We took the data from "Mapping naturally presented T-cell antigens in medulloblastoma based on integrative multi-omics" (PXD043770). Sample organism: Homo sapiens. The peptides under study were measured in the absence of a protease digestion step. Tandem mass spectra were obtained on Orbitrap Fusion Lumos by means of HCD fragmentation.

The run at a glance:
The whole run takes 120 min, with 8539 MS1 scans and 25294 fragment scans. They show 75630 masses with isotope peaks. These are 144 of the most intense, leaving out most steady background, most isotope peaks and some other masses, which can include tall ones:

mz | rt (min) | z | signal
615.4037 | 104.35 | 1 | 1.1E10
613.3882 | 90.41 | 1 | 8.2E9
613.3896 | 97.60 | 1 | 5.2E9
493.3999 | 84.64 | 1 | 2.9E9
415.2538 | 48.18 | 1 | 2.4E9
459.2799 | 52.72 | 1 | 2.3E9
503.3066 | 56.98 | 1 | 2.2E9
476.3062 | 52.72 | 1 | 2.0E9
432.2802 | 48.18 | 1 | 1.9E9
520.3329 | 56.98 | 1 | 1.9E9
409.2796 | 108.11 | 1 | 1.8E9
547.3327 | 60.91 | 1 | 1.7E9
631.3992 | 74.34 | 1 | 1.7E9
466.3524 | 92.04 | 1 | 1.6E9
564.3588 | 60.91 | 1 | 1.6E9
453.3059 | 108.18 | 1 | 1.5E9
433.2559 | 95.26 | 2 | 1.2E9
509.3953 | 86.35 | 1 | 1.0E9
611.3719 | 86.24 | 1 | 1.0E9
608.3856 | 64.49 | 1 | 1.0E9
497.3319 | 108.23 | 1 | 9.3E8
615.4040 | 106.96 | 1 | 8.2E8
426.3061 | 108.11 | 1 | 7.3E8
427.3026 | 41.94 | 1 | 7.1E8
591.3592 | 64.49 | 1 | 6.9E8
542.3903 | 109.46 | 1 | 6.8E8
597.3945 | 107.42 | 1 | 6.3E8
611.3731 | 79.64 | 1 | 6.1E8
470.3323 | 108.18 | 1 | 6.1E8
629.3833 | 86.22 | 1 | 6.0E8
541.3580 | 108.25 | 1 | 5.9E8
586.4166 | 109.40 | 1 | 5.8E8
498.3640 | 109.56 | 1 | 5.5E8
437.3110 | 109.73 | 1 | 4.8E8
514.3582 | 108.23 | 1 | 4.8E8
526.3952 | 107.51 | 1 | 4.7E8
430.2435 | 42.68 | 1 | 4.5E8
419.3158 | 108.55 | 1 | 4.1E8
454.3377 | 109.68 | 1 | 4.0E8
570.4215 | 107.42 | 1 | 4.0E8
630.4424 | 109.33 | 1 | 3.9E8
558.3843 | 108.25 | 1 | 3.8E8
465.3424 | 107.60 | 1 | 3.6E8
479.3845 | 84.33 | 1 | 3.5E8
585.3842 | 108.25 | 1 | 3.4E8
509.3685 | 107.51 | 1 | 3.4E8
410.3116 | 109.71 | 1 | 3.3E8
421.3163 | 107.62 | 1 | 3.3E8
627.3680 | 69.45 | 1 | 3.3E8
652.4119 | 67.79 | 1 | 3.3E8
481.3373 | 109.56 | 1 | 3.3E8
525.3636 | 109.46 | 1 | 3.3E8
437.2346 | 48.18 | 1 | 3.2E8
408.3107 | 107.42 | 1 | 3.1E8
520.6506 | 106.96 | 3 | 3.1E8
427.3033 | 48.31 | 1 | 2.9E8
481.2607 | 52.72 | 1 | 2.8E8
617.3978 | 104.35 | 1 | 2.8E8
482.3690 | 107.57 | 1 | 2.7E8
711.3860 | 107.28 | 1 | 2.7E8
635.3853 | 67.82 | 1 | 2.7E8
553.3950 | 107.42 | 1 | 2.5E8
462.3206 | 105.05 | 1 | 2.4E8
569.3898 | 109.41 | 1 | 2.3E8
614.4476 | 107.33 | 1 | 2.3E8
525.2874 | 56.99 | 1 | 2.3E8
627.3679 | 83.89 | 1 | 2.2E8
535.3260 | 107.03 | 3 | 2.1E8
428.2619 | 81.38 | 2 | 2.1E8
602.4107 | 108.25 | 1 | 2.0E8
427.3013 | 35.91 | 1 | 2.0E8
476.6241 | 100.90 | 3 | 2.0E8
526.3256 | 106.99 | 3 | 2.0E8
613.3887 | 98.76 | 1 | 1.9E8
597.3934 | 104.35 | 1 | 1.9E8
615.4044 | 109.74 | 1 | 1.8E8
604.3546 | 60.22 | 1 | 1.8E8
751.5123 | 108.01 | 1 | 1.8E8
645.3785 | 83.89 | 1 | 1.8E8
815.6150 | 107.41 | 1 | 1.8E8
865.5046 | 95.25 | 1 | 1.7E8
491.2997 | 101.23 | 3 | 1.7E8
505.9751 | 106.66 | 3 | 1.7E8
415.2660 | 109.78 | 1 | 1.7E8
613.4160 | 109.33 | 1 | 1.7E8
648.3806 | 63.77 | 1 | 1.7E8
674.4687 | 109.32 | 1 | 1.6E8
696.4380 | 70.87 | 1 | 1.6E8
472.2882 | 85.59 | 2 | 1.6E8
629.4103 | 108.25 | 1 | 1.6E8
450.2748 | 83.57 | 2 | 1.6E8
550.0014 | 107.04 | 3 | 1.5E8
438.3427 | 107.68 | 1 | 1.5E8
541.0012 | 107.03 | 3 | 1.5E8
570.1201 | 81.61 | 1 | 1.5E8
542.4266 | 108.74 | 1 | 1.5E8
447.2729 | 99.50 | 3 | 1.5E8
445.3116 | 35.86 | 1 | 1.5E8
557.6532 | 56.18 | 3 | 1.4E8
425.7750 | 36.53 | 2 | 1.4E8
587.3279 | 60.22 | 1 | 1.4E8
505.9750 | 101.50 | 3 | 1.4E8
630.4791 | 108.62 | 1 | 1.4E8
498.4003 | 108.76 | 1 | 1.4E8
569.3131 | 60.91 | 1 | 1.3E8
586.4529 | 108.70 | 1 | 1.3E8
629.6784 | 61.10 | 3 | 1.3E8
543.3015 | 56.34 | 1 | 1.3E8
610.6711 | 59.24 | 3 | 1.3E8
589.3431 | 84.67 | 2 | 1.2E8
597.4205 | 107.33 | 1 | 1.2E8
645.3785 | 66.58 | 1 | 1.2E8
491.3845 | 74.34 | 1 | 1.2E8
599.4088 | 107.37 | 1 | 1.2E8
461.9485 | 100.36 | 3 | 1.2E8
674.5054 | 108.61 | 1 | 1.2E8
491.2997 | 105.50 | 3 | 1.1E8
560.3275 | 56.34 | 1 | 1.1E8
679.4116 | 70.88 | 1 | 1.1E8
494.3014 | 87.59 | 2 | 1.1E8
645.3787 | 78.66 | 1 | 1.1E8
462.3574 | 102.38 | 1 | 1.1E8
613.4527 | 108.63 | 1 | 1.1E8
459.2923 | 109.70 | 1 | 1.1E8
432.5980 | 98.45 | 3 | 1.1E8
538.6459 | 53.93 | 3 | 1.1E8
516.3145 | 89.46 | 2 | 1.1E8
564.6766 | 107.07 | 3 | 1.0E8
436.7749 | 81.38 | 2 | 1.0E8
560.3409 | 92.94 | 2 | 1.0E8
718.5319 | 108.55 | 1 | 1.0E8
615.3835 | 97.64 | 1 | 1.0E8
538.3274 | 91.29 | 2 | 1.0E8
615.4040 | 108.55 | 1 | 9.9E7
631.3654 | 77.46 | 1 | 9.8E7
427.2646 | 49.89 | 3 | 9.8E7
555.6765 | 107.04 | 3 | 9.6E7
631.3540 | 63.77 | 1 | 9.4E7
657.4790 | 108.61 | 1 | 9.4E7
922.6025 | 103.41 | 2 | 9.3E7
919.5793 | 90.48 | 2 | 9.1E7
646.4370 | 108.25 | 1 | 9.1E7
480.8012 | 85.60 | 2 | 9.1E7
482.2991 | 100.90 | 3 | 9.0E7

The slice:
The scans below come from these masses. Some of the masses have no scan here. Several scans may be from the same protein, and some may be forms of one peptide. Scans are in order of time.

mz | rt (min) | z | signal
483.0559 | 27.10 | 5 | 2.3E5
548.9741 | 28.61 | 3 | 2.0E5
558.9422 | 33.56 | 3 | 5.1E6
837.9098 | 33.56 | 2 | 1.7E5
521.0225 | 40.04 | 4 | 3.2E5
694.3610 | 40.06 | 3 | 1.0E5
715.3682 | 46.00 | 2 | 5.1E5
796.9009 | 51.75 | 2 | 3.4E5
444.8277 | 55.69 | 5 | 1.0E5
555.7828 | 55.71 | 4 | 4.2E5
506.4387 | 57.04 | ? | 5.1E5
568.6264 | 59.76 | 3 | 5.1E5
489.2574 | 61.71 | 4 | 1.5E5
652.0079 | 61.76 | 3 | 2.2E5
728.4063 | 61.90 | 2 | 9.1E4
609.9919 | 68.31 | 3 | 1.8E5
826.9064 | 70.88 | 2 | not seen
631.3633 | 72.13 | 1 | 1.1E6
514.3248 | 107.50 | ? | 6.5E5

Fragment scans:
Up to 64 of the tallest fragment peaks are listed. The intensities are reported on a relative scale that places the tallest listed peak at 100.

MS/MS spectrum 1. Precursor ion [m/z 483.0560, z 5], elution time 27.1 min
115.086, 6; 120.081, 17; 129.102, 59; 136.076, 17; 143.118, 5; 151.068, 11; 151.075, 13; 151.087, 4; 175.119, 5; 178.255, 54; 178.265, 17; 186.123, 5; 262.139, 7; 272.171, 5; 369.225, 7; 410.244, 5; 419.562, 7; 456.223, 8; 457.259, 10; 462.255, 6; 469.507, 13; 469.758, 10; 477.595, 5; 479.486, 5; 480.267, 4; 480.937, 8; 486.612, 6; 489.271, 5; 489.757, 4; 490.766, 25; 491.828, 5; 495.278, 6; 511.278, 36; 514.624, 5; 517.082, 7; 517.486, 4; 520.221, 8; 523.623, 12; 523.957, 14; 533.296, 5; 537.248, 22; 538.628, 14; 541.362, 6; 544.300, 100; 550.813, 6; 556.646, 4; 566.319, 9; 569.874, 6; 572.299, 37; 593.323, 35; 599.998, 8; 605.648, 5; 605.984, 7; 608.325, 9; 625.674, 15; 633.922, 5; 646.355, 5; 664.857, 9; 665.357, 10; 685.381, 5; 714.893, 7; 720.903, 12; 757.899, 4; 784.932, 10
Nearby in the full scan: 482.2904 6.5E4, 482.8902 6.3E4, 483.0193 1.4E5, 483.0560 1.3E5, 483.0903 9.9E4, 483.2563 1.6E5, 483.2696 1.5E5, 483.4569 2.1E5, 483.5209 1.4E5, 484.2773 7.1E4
Peak annotations: no ion series assigned
ID: unidentified

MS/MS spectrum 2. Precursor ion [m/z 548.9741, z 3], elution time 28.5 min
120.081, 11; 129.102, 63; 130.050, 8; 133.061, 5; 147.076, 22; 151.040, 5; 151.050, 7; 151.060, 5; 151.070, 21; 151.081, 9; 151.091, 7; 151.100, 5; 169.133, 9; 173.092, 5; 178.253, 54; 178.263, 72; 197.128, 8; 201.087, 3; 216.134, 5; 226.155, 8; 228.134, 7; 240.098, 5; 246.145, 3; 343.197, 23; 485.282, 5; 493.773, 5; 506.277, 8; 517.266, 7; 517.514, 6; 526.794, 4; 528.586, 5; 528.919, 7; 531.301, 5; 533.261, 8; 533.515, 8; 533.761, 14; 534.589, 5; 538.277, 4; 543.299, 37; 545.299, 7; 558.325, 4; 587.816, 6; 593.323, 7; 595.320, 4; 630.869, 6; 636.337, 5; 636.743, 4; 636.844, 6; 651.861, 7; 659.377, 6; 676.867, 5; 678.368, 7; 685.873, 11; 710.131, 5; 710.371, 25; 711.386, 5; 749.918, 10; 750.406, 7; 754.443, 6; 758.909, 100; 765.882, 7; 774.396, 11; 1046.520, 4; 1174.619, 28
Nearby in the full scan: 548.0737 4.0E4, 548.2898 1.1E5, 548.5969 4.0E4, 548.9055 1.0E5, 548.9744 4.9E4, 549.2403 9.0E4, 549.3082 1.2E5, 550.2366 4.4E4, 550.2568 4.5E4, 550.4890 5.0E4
Peak annotations: 147.08 = y1, 246.15 = y2, 343.20 = y3, 558.33 = y5, 659.38 = y6, 636.84 = y11²⁺, 758.91 = y13²⁺, 506.28 = y13³⁺, 226.16 = b2, 493.77 = b8²⁺, 1174.62 = b10, 587.82 = b10²⁺, 651.86 = b11²⁺, 749.92 = b13²⁺, 130.05 = y1-NH3, 228.13 = y2-H2O, 543.30 = precursor-NH3³⁺, 531.30 = int FRIN, 120.08 = imm(F)
ID: KPFRINETTSKPVQ, 99%

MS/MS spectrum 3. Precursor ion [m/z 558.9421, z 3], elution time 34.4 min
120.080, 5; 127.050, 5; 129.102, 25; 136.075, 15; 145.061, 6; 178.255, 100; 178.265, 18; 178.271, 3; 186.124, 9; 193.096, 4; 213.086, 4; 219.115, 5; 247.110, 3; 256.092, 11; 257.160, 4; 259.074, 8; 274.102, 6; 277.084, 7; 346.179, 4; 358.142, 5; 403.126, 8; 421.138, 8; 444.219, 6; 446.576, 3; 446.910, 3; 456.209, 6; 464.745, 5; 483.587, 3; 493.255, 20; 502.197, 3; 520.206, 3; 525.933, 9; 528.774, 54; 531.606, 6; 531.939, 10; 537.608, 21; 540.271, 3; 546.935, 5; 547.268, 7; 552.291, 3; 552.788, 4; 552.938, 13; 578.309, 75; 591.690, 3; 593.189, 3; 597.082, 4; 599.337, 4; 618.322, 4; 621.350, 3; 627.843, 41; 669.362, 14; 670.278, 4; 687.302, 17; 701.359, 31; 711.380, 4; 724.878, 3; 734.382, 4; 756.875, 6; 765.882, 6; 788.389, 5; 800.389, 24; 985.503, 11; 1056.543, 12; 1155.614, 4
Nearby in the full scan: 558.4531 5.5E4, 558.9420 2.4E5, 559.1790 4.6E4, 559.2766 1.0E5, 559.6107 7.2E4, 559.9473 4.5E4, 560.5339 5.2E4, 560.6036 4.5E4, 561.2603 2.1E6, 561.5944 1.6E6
Peak annotations: 444.22 = y4, 687.30 = y6, 800.39 = y7, 464.75 = y8²⁺, 985.50 = y9, 493.26 = y9²⁺, 1056.54 = y10, 528.77 = y10²⁺, 1155.61 = y11, 578.31 = y11²⁺, 627.84 = y12²⁺, 701.36 = y13²⁺, 765.88 = y14²⁺, 145.06 = b2, 274.10 = b3, 421.14 = b4, 520.21 = b5, 213.09 = y2-H2O, 670.28 = y6-NH3, 669.36 = y13-CH4SO²⁺, 756.88 = y14-H2O²⁺, 127.05 = b2-H2O, 256.09 = b3-H2O, 403.13 = b4-H2O, 456.21 = b5-CH4SO, 502.20 = b5-H2O, 537.61 = precursor-CH4SO³⁺, 552.94 = precursor-H2O³⁺, 186.12 = int GK, 219.12 = int M(ox)V-CO, 247.11 = int M(ox)V, 257.16 = int AGK, 259.07 = int EM(ox)-H2O, 277.08 = int EM(ox), 346.18 = int M(ox)VV
ID: GSEM(ox)VVAGKLQDRGPD, 99%

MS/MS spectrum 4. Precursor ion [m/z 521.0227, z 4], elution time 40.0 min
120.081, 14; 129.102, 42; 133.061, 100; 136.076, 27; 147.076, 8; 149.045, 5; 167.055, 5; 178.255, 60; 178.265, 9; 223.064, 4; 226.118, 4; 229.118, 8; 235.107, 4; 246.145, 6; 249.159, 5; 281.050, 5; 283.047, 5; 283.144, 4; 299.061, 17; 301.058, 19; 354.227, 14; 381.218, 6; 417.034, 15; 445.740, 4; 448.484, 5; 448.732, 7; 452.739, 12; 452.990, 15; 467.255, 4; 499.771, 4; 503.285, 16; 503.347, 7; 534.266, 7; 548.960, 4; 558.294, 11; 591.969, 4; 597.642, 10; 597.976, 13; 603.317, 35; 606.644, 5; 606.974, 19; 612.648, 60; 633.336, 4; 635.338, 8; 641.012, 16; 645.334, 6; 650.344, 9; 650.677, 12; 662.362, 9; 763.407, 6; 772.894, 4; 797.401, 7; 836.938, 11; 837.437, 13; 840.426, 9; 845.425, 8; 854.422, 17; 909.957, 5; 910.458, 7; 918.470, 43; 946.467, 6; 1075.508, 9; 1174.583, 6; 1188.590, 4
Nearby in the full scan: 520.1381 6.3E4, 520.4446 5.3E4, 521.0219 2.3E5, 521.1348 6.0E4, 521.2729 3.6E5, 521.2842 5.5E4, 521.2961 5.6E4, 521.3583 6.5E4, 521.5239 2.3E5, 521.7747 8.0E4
Peak annotations: 133.06 = y1, 246.15 = y2, 534.27 = b5, 662.36 = b6, 381.22 = b7²⁺, 445.74 = b8²⁺, 763.41 = b13²⁺, 836.94 = b14²⁺, 558.29 = b14³⁺, 918.47 = b15²⁺, 612.65 = b15³⁺, 650.34 = b16³⁺, 229.12 = y2-NH3, 1174.58 = y9-NH3, 226.12 = b2-NH3, 645.33 = b6-NH3, 909.96 = b15-NH3²⁺, 235.11 = int AY, 120.08 = imm(F), 136.08 = imm(Y), 650.68 = b16³⁺ 13C, 837.44 = b14²⁺ 13C, 910.46 = b15-NH3²⁺ 13C
ID: KNGAYKVETKKYDFYIN, 99%

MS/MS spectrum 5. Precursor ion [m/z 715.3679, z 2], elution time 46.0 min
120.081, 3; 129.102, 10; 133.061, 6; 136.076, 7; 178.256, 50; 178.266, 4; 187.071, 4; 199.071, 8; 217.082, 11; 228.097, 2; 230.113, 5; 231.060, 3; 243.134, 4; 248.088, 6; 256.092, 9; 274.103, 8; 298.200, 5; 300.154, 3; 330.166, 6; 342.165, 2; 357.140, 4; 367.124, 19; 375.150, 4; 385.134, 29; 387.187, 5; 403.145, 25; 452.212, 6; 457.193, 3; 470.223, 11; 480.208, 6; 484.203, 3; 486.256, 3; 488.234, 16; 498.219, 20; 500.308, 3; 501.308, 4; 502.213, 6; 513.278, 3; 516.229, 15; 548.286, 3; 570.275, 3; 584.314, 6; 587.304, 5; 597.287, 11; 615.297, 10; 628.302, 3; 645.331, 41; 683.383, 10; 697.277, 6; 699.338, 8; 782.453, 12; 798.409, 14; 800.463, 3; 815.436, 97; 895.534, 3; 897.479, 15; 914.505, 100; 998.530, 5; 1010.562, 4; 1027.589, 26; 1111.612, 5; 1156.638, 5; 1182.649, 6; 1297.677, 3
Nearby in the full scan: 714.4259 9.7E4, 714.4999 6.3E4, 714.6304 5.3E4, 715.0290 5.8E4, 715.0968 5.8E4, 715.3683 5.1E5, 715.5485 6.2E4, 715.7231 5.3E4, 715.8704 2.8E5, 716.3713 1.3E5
Peak annotations: 133.06 = y1, 248.09 = y2, 645.33 = y6, 815.44 = y8, 914.51 = y9, 1027.59 = y10, 1156.64 = y11, 187.07 = b2, 274.10 = b3, 403.15 = b4, 516.23 = b5, 615.30 = b6, 998.53 = b10, 1111.61 = b11, 1182.65 = b12, 1297.68 = b13, 231.06 = y2-NH3, 628.30 = y6-NH3, 699.34 = y7-NH3, 798.41 = y8-NH3, 897.48 = y9-NH3, 1010.56 = y10-NH3, 256.09 = b3-H2O, 385.13 = b4-H2O, 498.22 = b5-H2O, 597.29 = b6-H2O, 375.15 = a4, 488.23 = a5, 587.30 = a6, 199.07 = int SE-H2O, 217.08 = int SE, 243.13 = int EI, 300.15 = int IAD, 330.17 = int SEI, 387.19 = int GSEI
ID: EGSEIVVAGRIADN, 99%

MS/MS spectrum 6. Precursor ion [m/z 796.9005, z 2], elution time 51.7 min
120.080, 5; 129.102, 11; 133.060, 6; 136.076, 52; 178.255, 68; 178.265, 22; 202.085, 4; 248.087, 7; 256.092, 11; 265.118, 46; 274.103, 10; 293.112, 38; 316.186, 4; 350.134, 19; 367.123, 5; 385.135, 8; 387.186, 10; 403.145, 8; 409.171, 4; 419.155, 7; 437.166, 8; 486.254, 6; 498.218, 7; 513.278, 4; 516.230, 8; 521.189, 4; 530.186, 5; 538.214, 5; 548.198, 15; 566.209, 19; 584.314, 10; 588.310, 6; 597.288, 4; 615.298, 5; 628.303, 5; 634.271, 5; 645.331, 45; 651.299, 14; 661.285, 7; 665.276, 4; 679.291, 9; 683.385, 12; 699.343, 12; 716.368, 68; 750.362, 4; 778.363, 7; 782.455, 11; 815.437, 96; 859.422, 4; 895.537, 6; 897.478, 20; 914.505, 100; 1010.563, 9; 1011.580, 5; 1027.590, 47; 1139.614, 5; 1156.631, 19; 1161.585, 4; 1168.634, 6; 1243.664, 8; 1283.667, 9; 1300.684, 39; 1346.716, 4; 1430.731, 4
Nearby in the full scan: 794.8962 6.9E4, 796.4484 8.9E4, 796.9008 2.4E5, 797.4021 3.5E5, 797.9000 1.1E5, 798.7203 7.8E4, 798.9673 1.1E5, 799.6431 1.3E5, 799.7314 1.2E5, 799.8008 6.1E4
Relative to scan 5, this peptide measures about 163.07 Da heavier. Recurring here: scan 5's y1, y2, y6, y8, y9, y10 and y11. Moved by the same mass: scan 5's b2 to 350.13 (b3 here), b3 to 437.17 (b4 here), b4 to 566.21 (b5 here), b5 to 679.29 (b6 here), b6 to 778.36 (b7 here).
Peak annotations: 133.06 = y1, 248.09 = y2, 588.31 = y5, 645.33 = y6, 716.37 = y7, 815.44 = y8, 914.51 = y9, 1027.59 = y10, 1156.63 = y11, 1243.66 = y12, 1300.68 = y13, 293.11 = b2, 350.13 = b3, 437.17 = b4, 566.21 = b5, 679.29 = b6, 778.36 = b7, 1161.59 = b11, 628.30 = y6-NH3, 699.34 = y7-NH3, 897.48 = y9-NH3, 1010.56 = y10-NH3, 1139.61 = y11-NH3, 1283.67 = y13-NH3, 419.16 = b4-H2O, 548.20 = b5-H2O, 661.29 = b6-H2O, 859.42 = b8-H2O, 265.12 = a2, 409.17 = a4, 538.21 = a5, 651.30 = a6, 750.36 = a7, 256.09 = int EGS-H2O, 274.10 = int EGS, 387.19 = int GSEI, 403.15 = int EGSE, 136.08 = imm(Y)
ID: YEGSEIVVAGRIADN, 99%

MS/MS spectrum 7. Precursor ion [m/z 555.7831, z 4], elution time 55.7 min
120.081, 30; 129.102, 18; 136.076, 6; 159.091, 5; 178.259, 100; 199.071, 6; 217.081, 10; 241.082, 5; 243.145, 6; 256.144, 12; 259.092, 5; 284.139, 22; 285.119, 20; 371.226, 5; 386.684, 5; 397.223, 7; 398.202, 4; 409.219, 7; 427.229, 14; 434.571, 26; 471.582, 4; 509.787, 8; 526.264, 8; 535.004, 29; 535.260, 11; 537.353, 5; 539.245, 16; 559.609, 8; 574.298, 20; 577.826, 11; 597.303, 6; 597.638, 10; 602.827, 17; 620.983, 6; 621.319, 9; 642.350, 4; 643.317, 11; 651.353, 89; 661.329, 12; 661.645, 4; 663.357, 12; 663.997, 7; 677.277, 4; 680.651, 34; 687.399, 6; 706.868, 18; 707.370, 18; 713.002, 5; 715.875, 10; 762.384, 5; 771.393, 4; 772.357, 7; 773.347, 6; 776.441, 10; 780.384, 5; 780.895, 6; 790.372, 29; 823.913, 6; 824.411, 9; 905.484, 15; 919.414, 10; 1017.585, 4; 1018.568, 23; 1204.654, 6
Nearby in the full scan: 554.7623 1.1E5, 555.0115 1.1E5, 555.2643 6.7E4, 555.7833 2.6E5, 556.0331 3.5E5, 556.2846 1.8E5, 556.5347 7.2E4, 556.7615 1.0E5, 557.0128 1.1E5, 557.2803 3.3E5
Peak annotations: 285.12 = y2, 398.20 = y3, 535.26 = y4, 663.36 = y5, 776.44 = y6, 905.48 = y7, 1018.57 = y8, 509.79 = y8²⁺, 1204.65 = y9, 602.83 = y9²⁺, 651.35 = y10²⁺, 434.57 = y10³⁺, 715.88 = y11²⁺, 823.91 = y13²⁺, 243.15 = b2, 427.23 = b4, 574.30 = b5, 661.33 = b6, 790.37 = b7, 919.41 = b8, 642.35 = y10-H2O²⁺, 706.87 = y11-H2O²⁺, 771.39 = y12-H2O²⁺, 409.22 = b4-H2O, 643.32 = b6-H2O, 772.36 = b7-H2O, 773.35 = b7-NH3, 386.68 = b7-H2O²⁺, 199.07 = int SE-H2O, 217.08 = int SE, 241.08 = int EE-H2O, 256.14 = int PW-CO, 259.09 = int EE, 284.14 = int PW, 371.23 = int EIK, 397.22 = int PWL, 526.26 = int EPWL, 677.28 = int PSFSEE, 120.08 = imm(F), 159.09 = imm(W), 707.37 = y11-H2O²⁺ 13C, 824.41 = y13²⁺ 13C
ID: KNPSFSEEPWLEIKHLHE, 99%

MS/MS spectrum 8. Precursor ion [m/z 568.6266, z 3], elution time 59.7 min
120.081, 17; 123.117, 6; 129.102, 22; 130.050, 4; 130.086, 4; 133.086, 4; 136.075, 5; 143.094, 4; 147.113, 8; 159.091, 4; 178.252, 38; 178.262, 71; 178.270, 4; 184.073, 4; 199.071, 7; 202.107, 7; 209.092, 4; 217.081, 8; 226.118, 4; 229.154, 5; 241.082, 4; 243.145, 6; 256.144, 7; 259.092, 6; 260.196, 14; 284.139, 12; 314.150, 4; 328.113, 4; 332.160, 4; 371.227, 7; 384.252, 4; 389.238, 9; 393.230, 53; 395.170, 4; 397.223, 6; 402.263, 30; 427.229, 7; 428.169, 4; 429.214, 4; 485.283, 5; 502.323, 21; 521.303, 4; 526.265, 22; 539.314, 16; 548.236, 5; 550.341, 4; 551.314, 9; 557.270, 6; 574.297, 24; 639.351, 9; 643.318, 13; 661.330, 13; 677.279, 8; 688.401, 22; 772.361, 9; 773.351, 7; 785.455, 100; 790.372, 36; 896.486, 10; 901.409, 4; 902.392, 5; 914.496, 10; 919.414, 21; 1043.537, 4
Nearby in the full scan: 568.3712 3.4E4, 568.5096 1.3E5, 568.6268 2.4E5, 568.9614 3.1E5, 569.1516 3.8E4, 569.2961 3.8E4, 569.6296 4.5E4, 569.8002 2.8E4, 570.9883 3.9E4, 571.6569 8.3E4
Compared with scan 7, this peptide measures about 516.25 Da lighter. The peaks in common include that scan's b2, b4, b5, b6, b7 and b8. Shifted by that mass: that scan's y5 to 147.11 (y1 here), y6 to 260.20 (y2 here), y7 to 389.24 (y3 here), y8 to 502.32 (y4 here), y9 to 688.40 (y5 here).
Peak annotations: 147.11 = y1, 260.20 = y2, 389.24 = y3, 502.32 = y4, 688.40 = y5, 785.46 = y6, 393.23 = y6²⁺, 914.50 = y7, 1043.54 = y8, 243.15 = b2, 427.23 = b4, 574.30 = b5, 661.33 = b6, 790.37 = b7, 919.41 = b8, 129.10 = y1-H2O, 130.09 = y1-NH3, 371.23 = y3-H2O, 896.49 = y7-H2O, 226.12 = b2-NH3, 557.27 = b5-NH3, 643.32 = b6-H2O, 772.36 = b7-H2O, 773.35 = b7-NH3, 901.41 = b8-H2O, 902.39 = b8-NH3, 199.07 = int SE-H2O, 217.08 = int SE, 241.08 = int EE-H2O, 256.14 = int PW-CO, 259.09 = int EE, 284.14 = int PW, 314.15 = int PSF-H2O, 332.16 = int PSF, 397.22 = int PWL, 429.21 = int WLE, 526.27 = int EPWL, 548.24 = int PSFSE, 639.35 = int PWLEI, 677.28 = int PSFSEE, 120.08 = imm(F), 159.09 = imm(W)
ID: KNPSFSEEPWLEIK, 99%

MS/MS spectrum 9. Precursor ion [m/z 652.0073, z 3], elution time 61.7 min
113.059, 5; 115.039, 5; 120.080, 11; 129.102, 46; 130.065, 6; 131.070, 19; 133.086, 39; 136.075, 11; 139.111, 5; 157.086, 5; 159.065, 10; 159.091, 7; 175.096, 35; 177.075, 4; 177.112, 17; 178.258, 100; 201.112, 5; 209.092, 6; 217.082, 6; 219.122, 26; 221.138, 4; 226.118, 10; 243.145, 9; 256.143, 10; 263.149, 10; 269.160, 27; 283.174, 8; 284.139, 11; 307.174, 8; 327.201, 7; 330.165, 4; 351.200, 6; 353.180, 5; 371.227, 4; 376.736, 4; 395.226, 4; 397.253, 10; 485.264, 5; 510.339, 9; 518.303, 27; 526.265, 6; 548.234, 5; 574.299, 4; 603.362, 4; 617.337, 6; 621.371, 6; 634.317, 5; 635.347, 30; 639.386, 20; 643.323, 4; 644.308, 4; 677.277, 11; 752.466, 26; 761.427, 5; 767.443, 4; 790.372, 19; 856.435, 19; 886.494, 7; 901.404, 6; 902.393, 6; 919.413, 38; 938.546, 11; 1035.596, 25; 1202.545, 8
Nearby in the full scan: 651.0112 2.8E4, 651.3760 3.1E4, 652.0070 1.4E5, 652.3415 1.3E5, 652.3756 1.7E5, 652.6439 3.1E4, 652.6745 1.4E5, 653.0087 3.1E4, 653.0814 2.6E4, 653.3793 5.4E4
Relative to scan 8, this peptide measures about 250.14 Da heavier. Shared peaks include that scan's b2, b5, b7 and b8. Shifted by that mass: that scan's y1 to 397.25 (y3 here), y2 to 510.34 (y4 here), y3 to 639.39 (y5 here), y4 to 752.47 (y6 here), y5 to 938.55 (y7 here).
Peak annotations: 269.16 = y2, 397.25 = y3, 510.34 = y4, 639.39 = y5, 752.47 = y6, 376.74 = y6²⁺, 938.55 = y7, 1035.60 = y8, 518.30 = y8²⁺, 856.44 = y14²⁺, 243.15 = b2, 574.30 = b5, 790.37 = b7, 919.41 = b8, 1202.55 = b10, 621.37 = y5-H2O, 226.12 = b2-NH3, 643.32 = b6-H2O, 644.31 = b6-NH3, 901.40 = b8-H2O, 902.39 = b8-NH3, 371.23 = int EIK, 526.27 = int EPWL, 548.23 = int PSFSE, 677.28 = int PSFSEE, 767.44 = int PWLEIK, 120.08 = imm(F), 159.09 = imm(W)
ID: KNPSFSEEPWLEIKHL, 99%

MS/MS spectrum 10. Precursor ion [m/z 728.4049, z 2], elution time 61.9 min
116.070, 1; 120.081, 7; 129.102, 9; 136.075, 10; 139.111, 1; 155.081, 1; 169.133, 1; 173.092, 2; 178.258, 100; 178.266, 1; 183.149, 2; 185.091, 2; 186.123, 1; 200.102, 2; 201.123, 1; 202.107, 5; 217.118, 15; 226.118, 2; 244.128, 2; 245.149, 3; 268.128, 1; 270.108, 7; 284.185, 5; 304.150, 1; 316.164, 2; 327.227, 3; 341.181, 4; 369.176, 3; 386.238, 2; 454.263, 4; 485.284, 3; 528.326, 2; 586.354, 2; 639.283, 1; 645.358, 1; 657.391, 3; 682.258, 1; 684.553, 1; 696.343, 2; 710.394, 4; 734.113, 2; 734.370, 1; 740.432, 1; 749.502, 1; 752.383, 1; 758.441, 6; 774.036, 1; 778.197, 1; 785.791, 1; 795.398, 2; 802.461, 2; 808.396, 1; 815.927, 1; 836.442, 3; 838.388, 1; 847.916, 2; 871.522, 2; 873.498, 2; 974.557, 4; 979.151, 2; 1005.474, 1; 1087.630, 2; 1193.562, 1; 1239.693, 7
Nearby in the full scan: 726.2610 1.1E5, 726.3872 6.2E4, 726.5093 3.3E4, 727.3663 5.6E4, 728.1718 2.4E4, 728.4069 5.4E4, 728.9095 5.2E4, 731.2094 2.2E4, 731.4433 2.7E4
Peak annotations: 217.12 = y2, 802.46 = y8, 873.50 = y9, 974.56 = y10, 1087.63 = y11, 155.08 = b2, 270.11 = b3, 369.18 = b4, 1239.69 = b13, 836.44 = b9-H2O, 341.18 = a4
ID: GPDVLTATVSGKLPT, 99%

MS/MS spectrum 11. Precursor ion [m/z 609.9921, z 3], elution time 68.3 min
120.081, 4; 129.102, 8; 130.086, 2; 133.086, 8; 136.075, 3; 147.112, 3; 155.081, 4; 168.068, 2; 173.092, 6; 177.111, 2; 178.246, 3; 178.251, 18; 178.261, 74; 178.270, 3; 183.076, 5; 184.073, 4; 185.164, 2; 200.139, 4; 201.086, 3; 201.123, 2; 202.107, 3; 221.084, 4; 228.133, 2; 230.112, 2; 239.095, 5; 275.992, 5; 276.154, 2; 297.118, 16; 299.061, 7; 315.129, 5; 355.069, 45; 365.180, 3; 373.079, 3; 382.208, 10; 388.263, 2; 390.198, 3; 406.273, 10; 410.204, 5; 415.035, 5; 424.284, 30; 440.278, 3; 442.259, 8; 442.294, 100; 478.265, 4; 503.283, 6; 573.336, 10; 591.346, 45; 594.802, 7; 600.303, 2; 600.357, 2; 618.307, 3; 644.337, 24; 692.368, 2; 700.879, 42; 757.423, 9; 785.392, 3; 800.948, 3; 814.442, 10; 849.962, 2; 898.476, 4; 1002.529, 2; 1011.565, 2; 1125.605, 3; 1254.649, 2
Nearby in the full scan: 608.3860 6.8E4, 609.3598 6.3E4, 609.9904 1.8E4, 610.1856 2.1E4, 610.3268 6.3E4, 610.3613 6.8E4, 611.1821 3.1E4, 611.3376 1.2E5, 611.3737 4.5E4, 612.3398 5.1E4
Peak annotations: 147.11 = y1, 276.15 = y2, 390.20 = y3, 503.28 = y4, 618.31 = y5, 594.80 = y9²⁺, 644.34 = y10²⁺, 700.88 = y11²⁺, 757.42 = y12²⁺, 814.44 = y13²⁺, 849.96 = y14²⁺, 201.09 = b2, 315.13 = b3, 129.10 = y1-H2O, 130.09 = y1-NH3, 600.30 = y5-H2O, 692.37 = y11-NH3²⁺, 183.08 = b2-H2O, 297.12 = b3-H2O, 410.20 = b4-H2O, 173.09 = a2
ID: EANIIVDRWLDINEK, 99%

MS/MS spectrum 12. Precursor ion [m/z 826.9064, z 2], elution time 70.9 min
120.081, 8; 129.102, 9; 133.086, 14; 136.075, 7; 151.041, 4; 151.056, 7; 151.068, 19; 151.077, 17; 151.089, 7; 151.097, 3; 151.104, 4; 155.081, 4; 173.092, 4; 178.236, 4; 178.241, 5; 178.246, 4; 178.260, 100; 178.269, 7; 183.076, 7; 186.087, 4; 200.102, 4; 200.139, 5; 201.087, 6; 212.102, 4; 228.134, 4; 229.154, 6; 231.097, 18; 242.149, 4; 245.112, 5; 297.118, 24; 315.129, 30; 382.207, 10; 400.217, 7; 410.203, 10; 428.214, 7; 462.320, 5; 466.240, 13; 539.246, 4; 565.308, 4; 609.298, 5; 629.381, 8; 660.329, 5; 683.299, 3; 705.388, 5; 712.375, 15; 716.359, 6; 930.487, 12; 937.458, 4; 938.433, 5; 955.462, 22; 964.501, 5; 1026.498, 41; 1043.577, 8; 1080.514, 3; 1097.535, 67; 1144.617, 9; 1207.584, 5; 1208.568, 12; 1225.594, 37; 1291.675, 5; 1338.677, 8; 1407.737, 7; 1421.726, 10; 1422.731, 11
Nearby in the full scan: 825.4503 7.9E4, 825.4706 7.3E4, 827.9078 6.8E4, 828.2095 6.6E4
Peak annotations: 466.24 = y4, 565.31 = y5, 712.38 = y6, 955.46 = y8, 1026.50 = y9, 1097.54 = y10, 1225.59 = y11, 1338.68 = y12, 201.09 = b2, 315.13 = b3, 428.21 = b4, 937.46 = y8-H2O, 938.43 = y8-NH3, 1080.51 = y10-NH3, 1207.58 = y11-H2O, 1208.57 = y11-NH3, 183.08 = b2-H2O, 297.12 = b3-H2O, 410.20 = b4-H2O, 539.25 = b5-NH3, 609.30 = b6-H2O, 173.09 = a2, 400.22 = a4, 186.09 = int AN, 200.10 = int QA, 200.14 = int NL-CO, 228.13 = int NL, 242.15 = int LQ, 120.08 = imm(F)
ID: EANLQAAQDFVRGFS, 99%

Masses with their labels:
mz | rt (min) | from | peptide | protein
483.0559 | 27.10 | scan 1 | unknown | -
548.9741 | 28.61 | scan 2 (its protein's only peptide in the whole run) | KPFRINETTSKPVQ | SERPINB10 (rests on one peptide)
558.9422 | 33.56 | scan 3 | GSEM(ox)VVAGKLQDRGPD | ITIH4
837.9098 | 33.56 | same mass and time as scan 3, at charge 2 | GSEM(ox)VVAGKLQDRGPD | ITIH4
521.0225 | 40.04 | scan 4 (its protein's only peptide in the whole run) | KNGAYKVETKKYDFYIN | IGF2R (rests on one peptide)
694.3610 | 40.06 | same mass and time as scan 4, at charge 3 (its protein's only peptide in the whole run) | KNGAYKVETKKYDFYIN | IGF2R (rests on one peptide)
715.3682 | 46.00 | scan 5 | EGSEIVVAGRIADN | ITIH1
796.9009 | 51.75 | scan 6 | YEGSEIVVAGRIADN | ITIH1
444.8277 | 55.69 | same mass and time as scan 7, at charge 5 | KNPSFSEEPWLEIKHLHE | SYNE2
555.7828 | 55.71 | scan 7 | KNPSFSEEPWLEIKHLHE | SYNE2
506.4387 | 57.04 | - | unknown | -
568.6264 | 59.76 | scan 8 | KNPSFSEEPWLEIK | SYNE2
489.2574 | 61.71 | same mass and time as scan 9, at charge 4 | KNPSFSEEPWLEIKHL | SYNE2
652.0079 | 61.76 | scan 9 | KNPSFSEEPWLEIKHL | SYNE2
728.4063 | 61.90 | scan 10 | GPDVLTATVSGKLPT | ITIH4
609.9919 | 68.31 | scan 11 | EANIIVDRWLDINEK | SYNE2
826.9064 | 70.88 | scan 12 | EANLQAAQDFVRGFS | ITIH1
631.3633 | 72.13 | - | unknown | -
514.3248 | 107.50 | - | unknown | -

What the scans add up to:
- Scans 3 and 10: 2 peptides of Inter-alpha-trypsin inhibitor heavy chain H4 (ITIH4, Q14624). These scans cover residues 488-515 of its 930 residues.
- Scans 5, 6 and 12: 3 peptides of Inter-alpha-trypsin inhibitor heavy chain H1 (ITIH1, P19827). These scans cover residues 349-363 and 504-518 of its 911 residues.
- Scans 7, 8, 9 and 11: 4 peptides of Nesprin-2 (SYNE2, Q8WXH0). These scans cover residues 1619-1633 and 2214-2231 of its 6885 residues.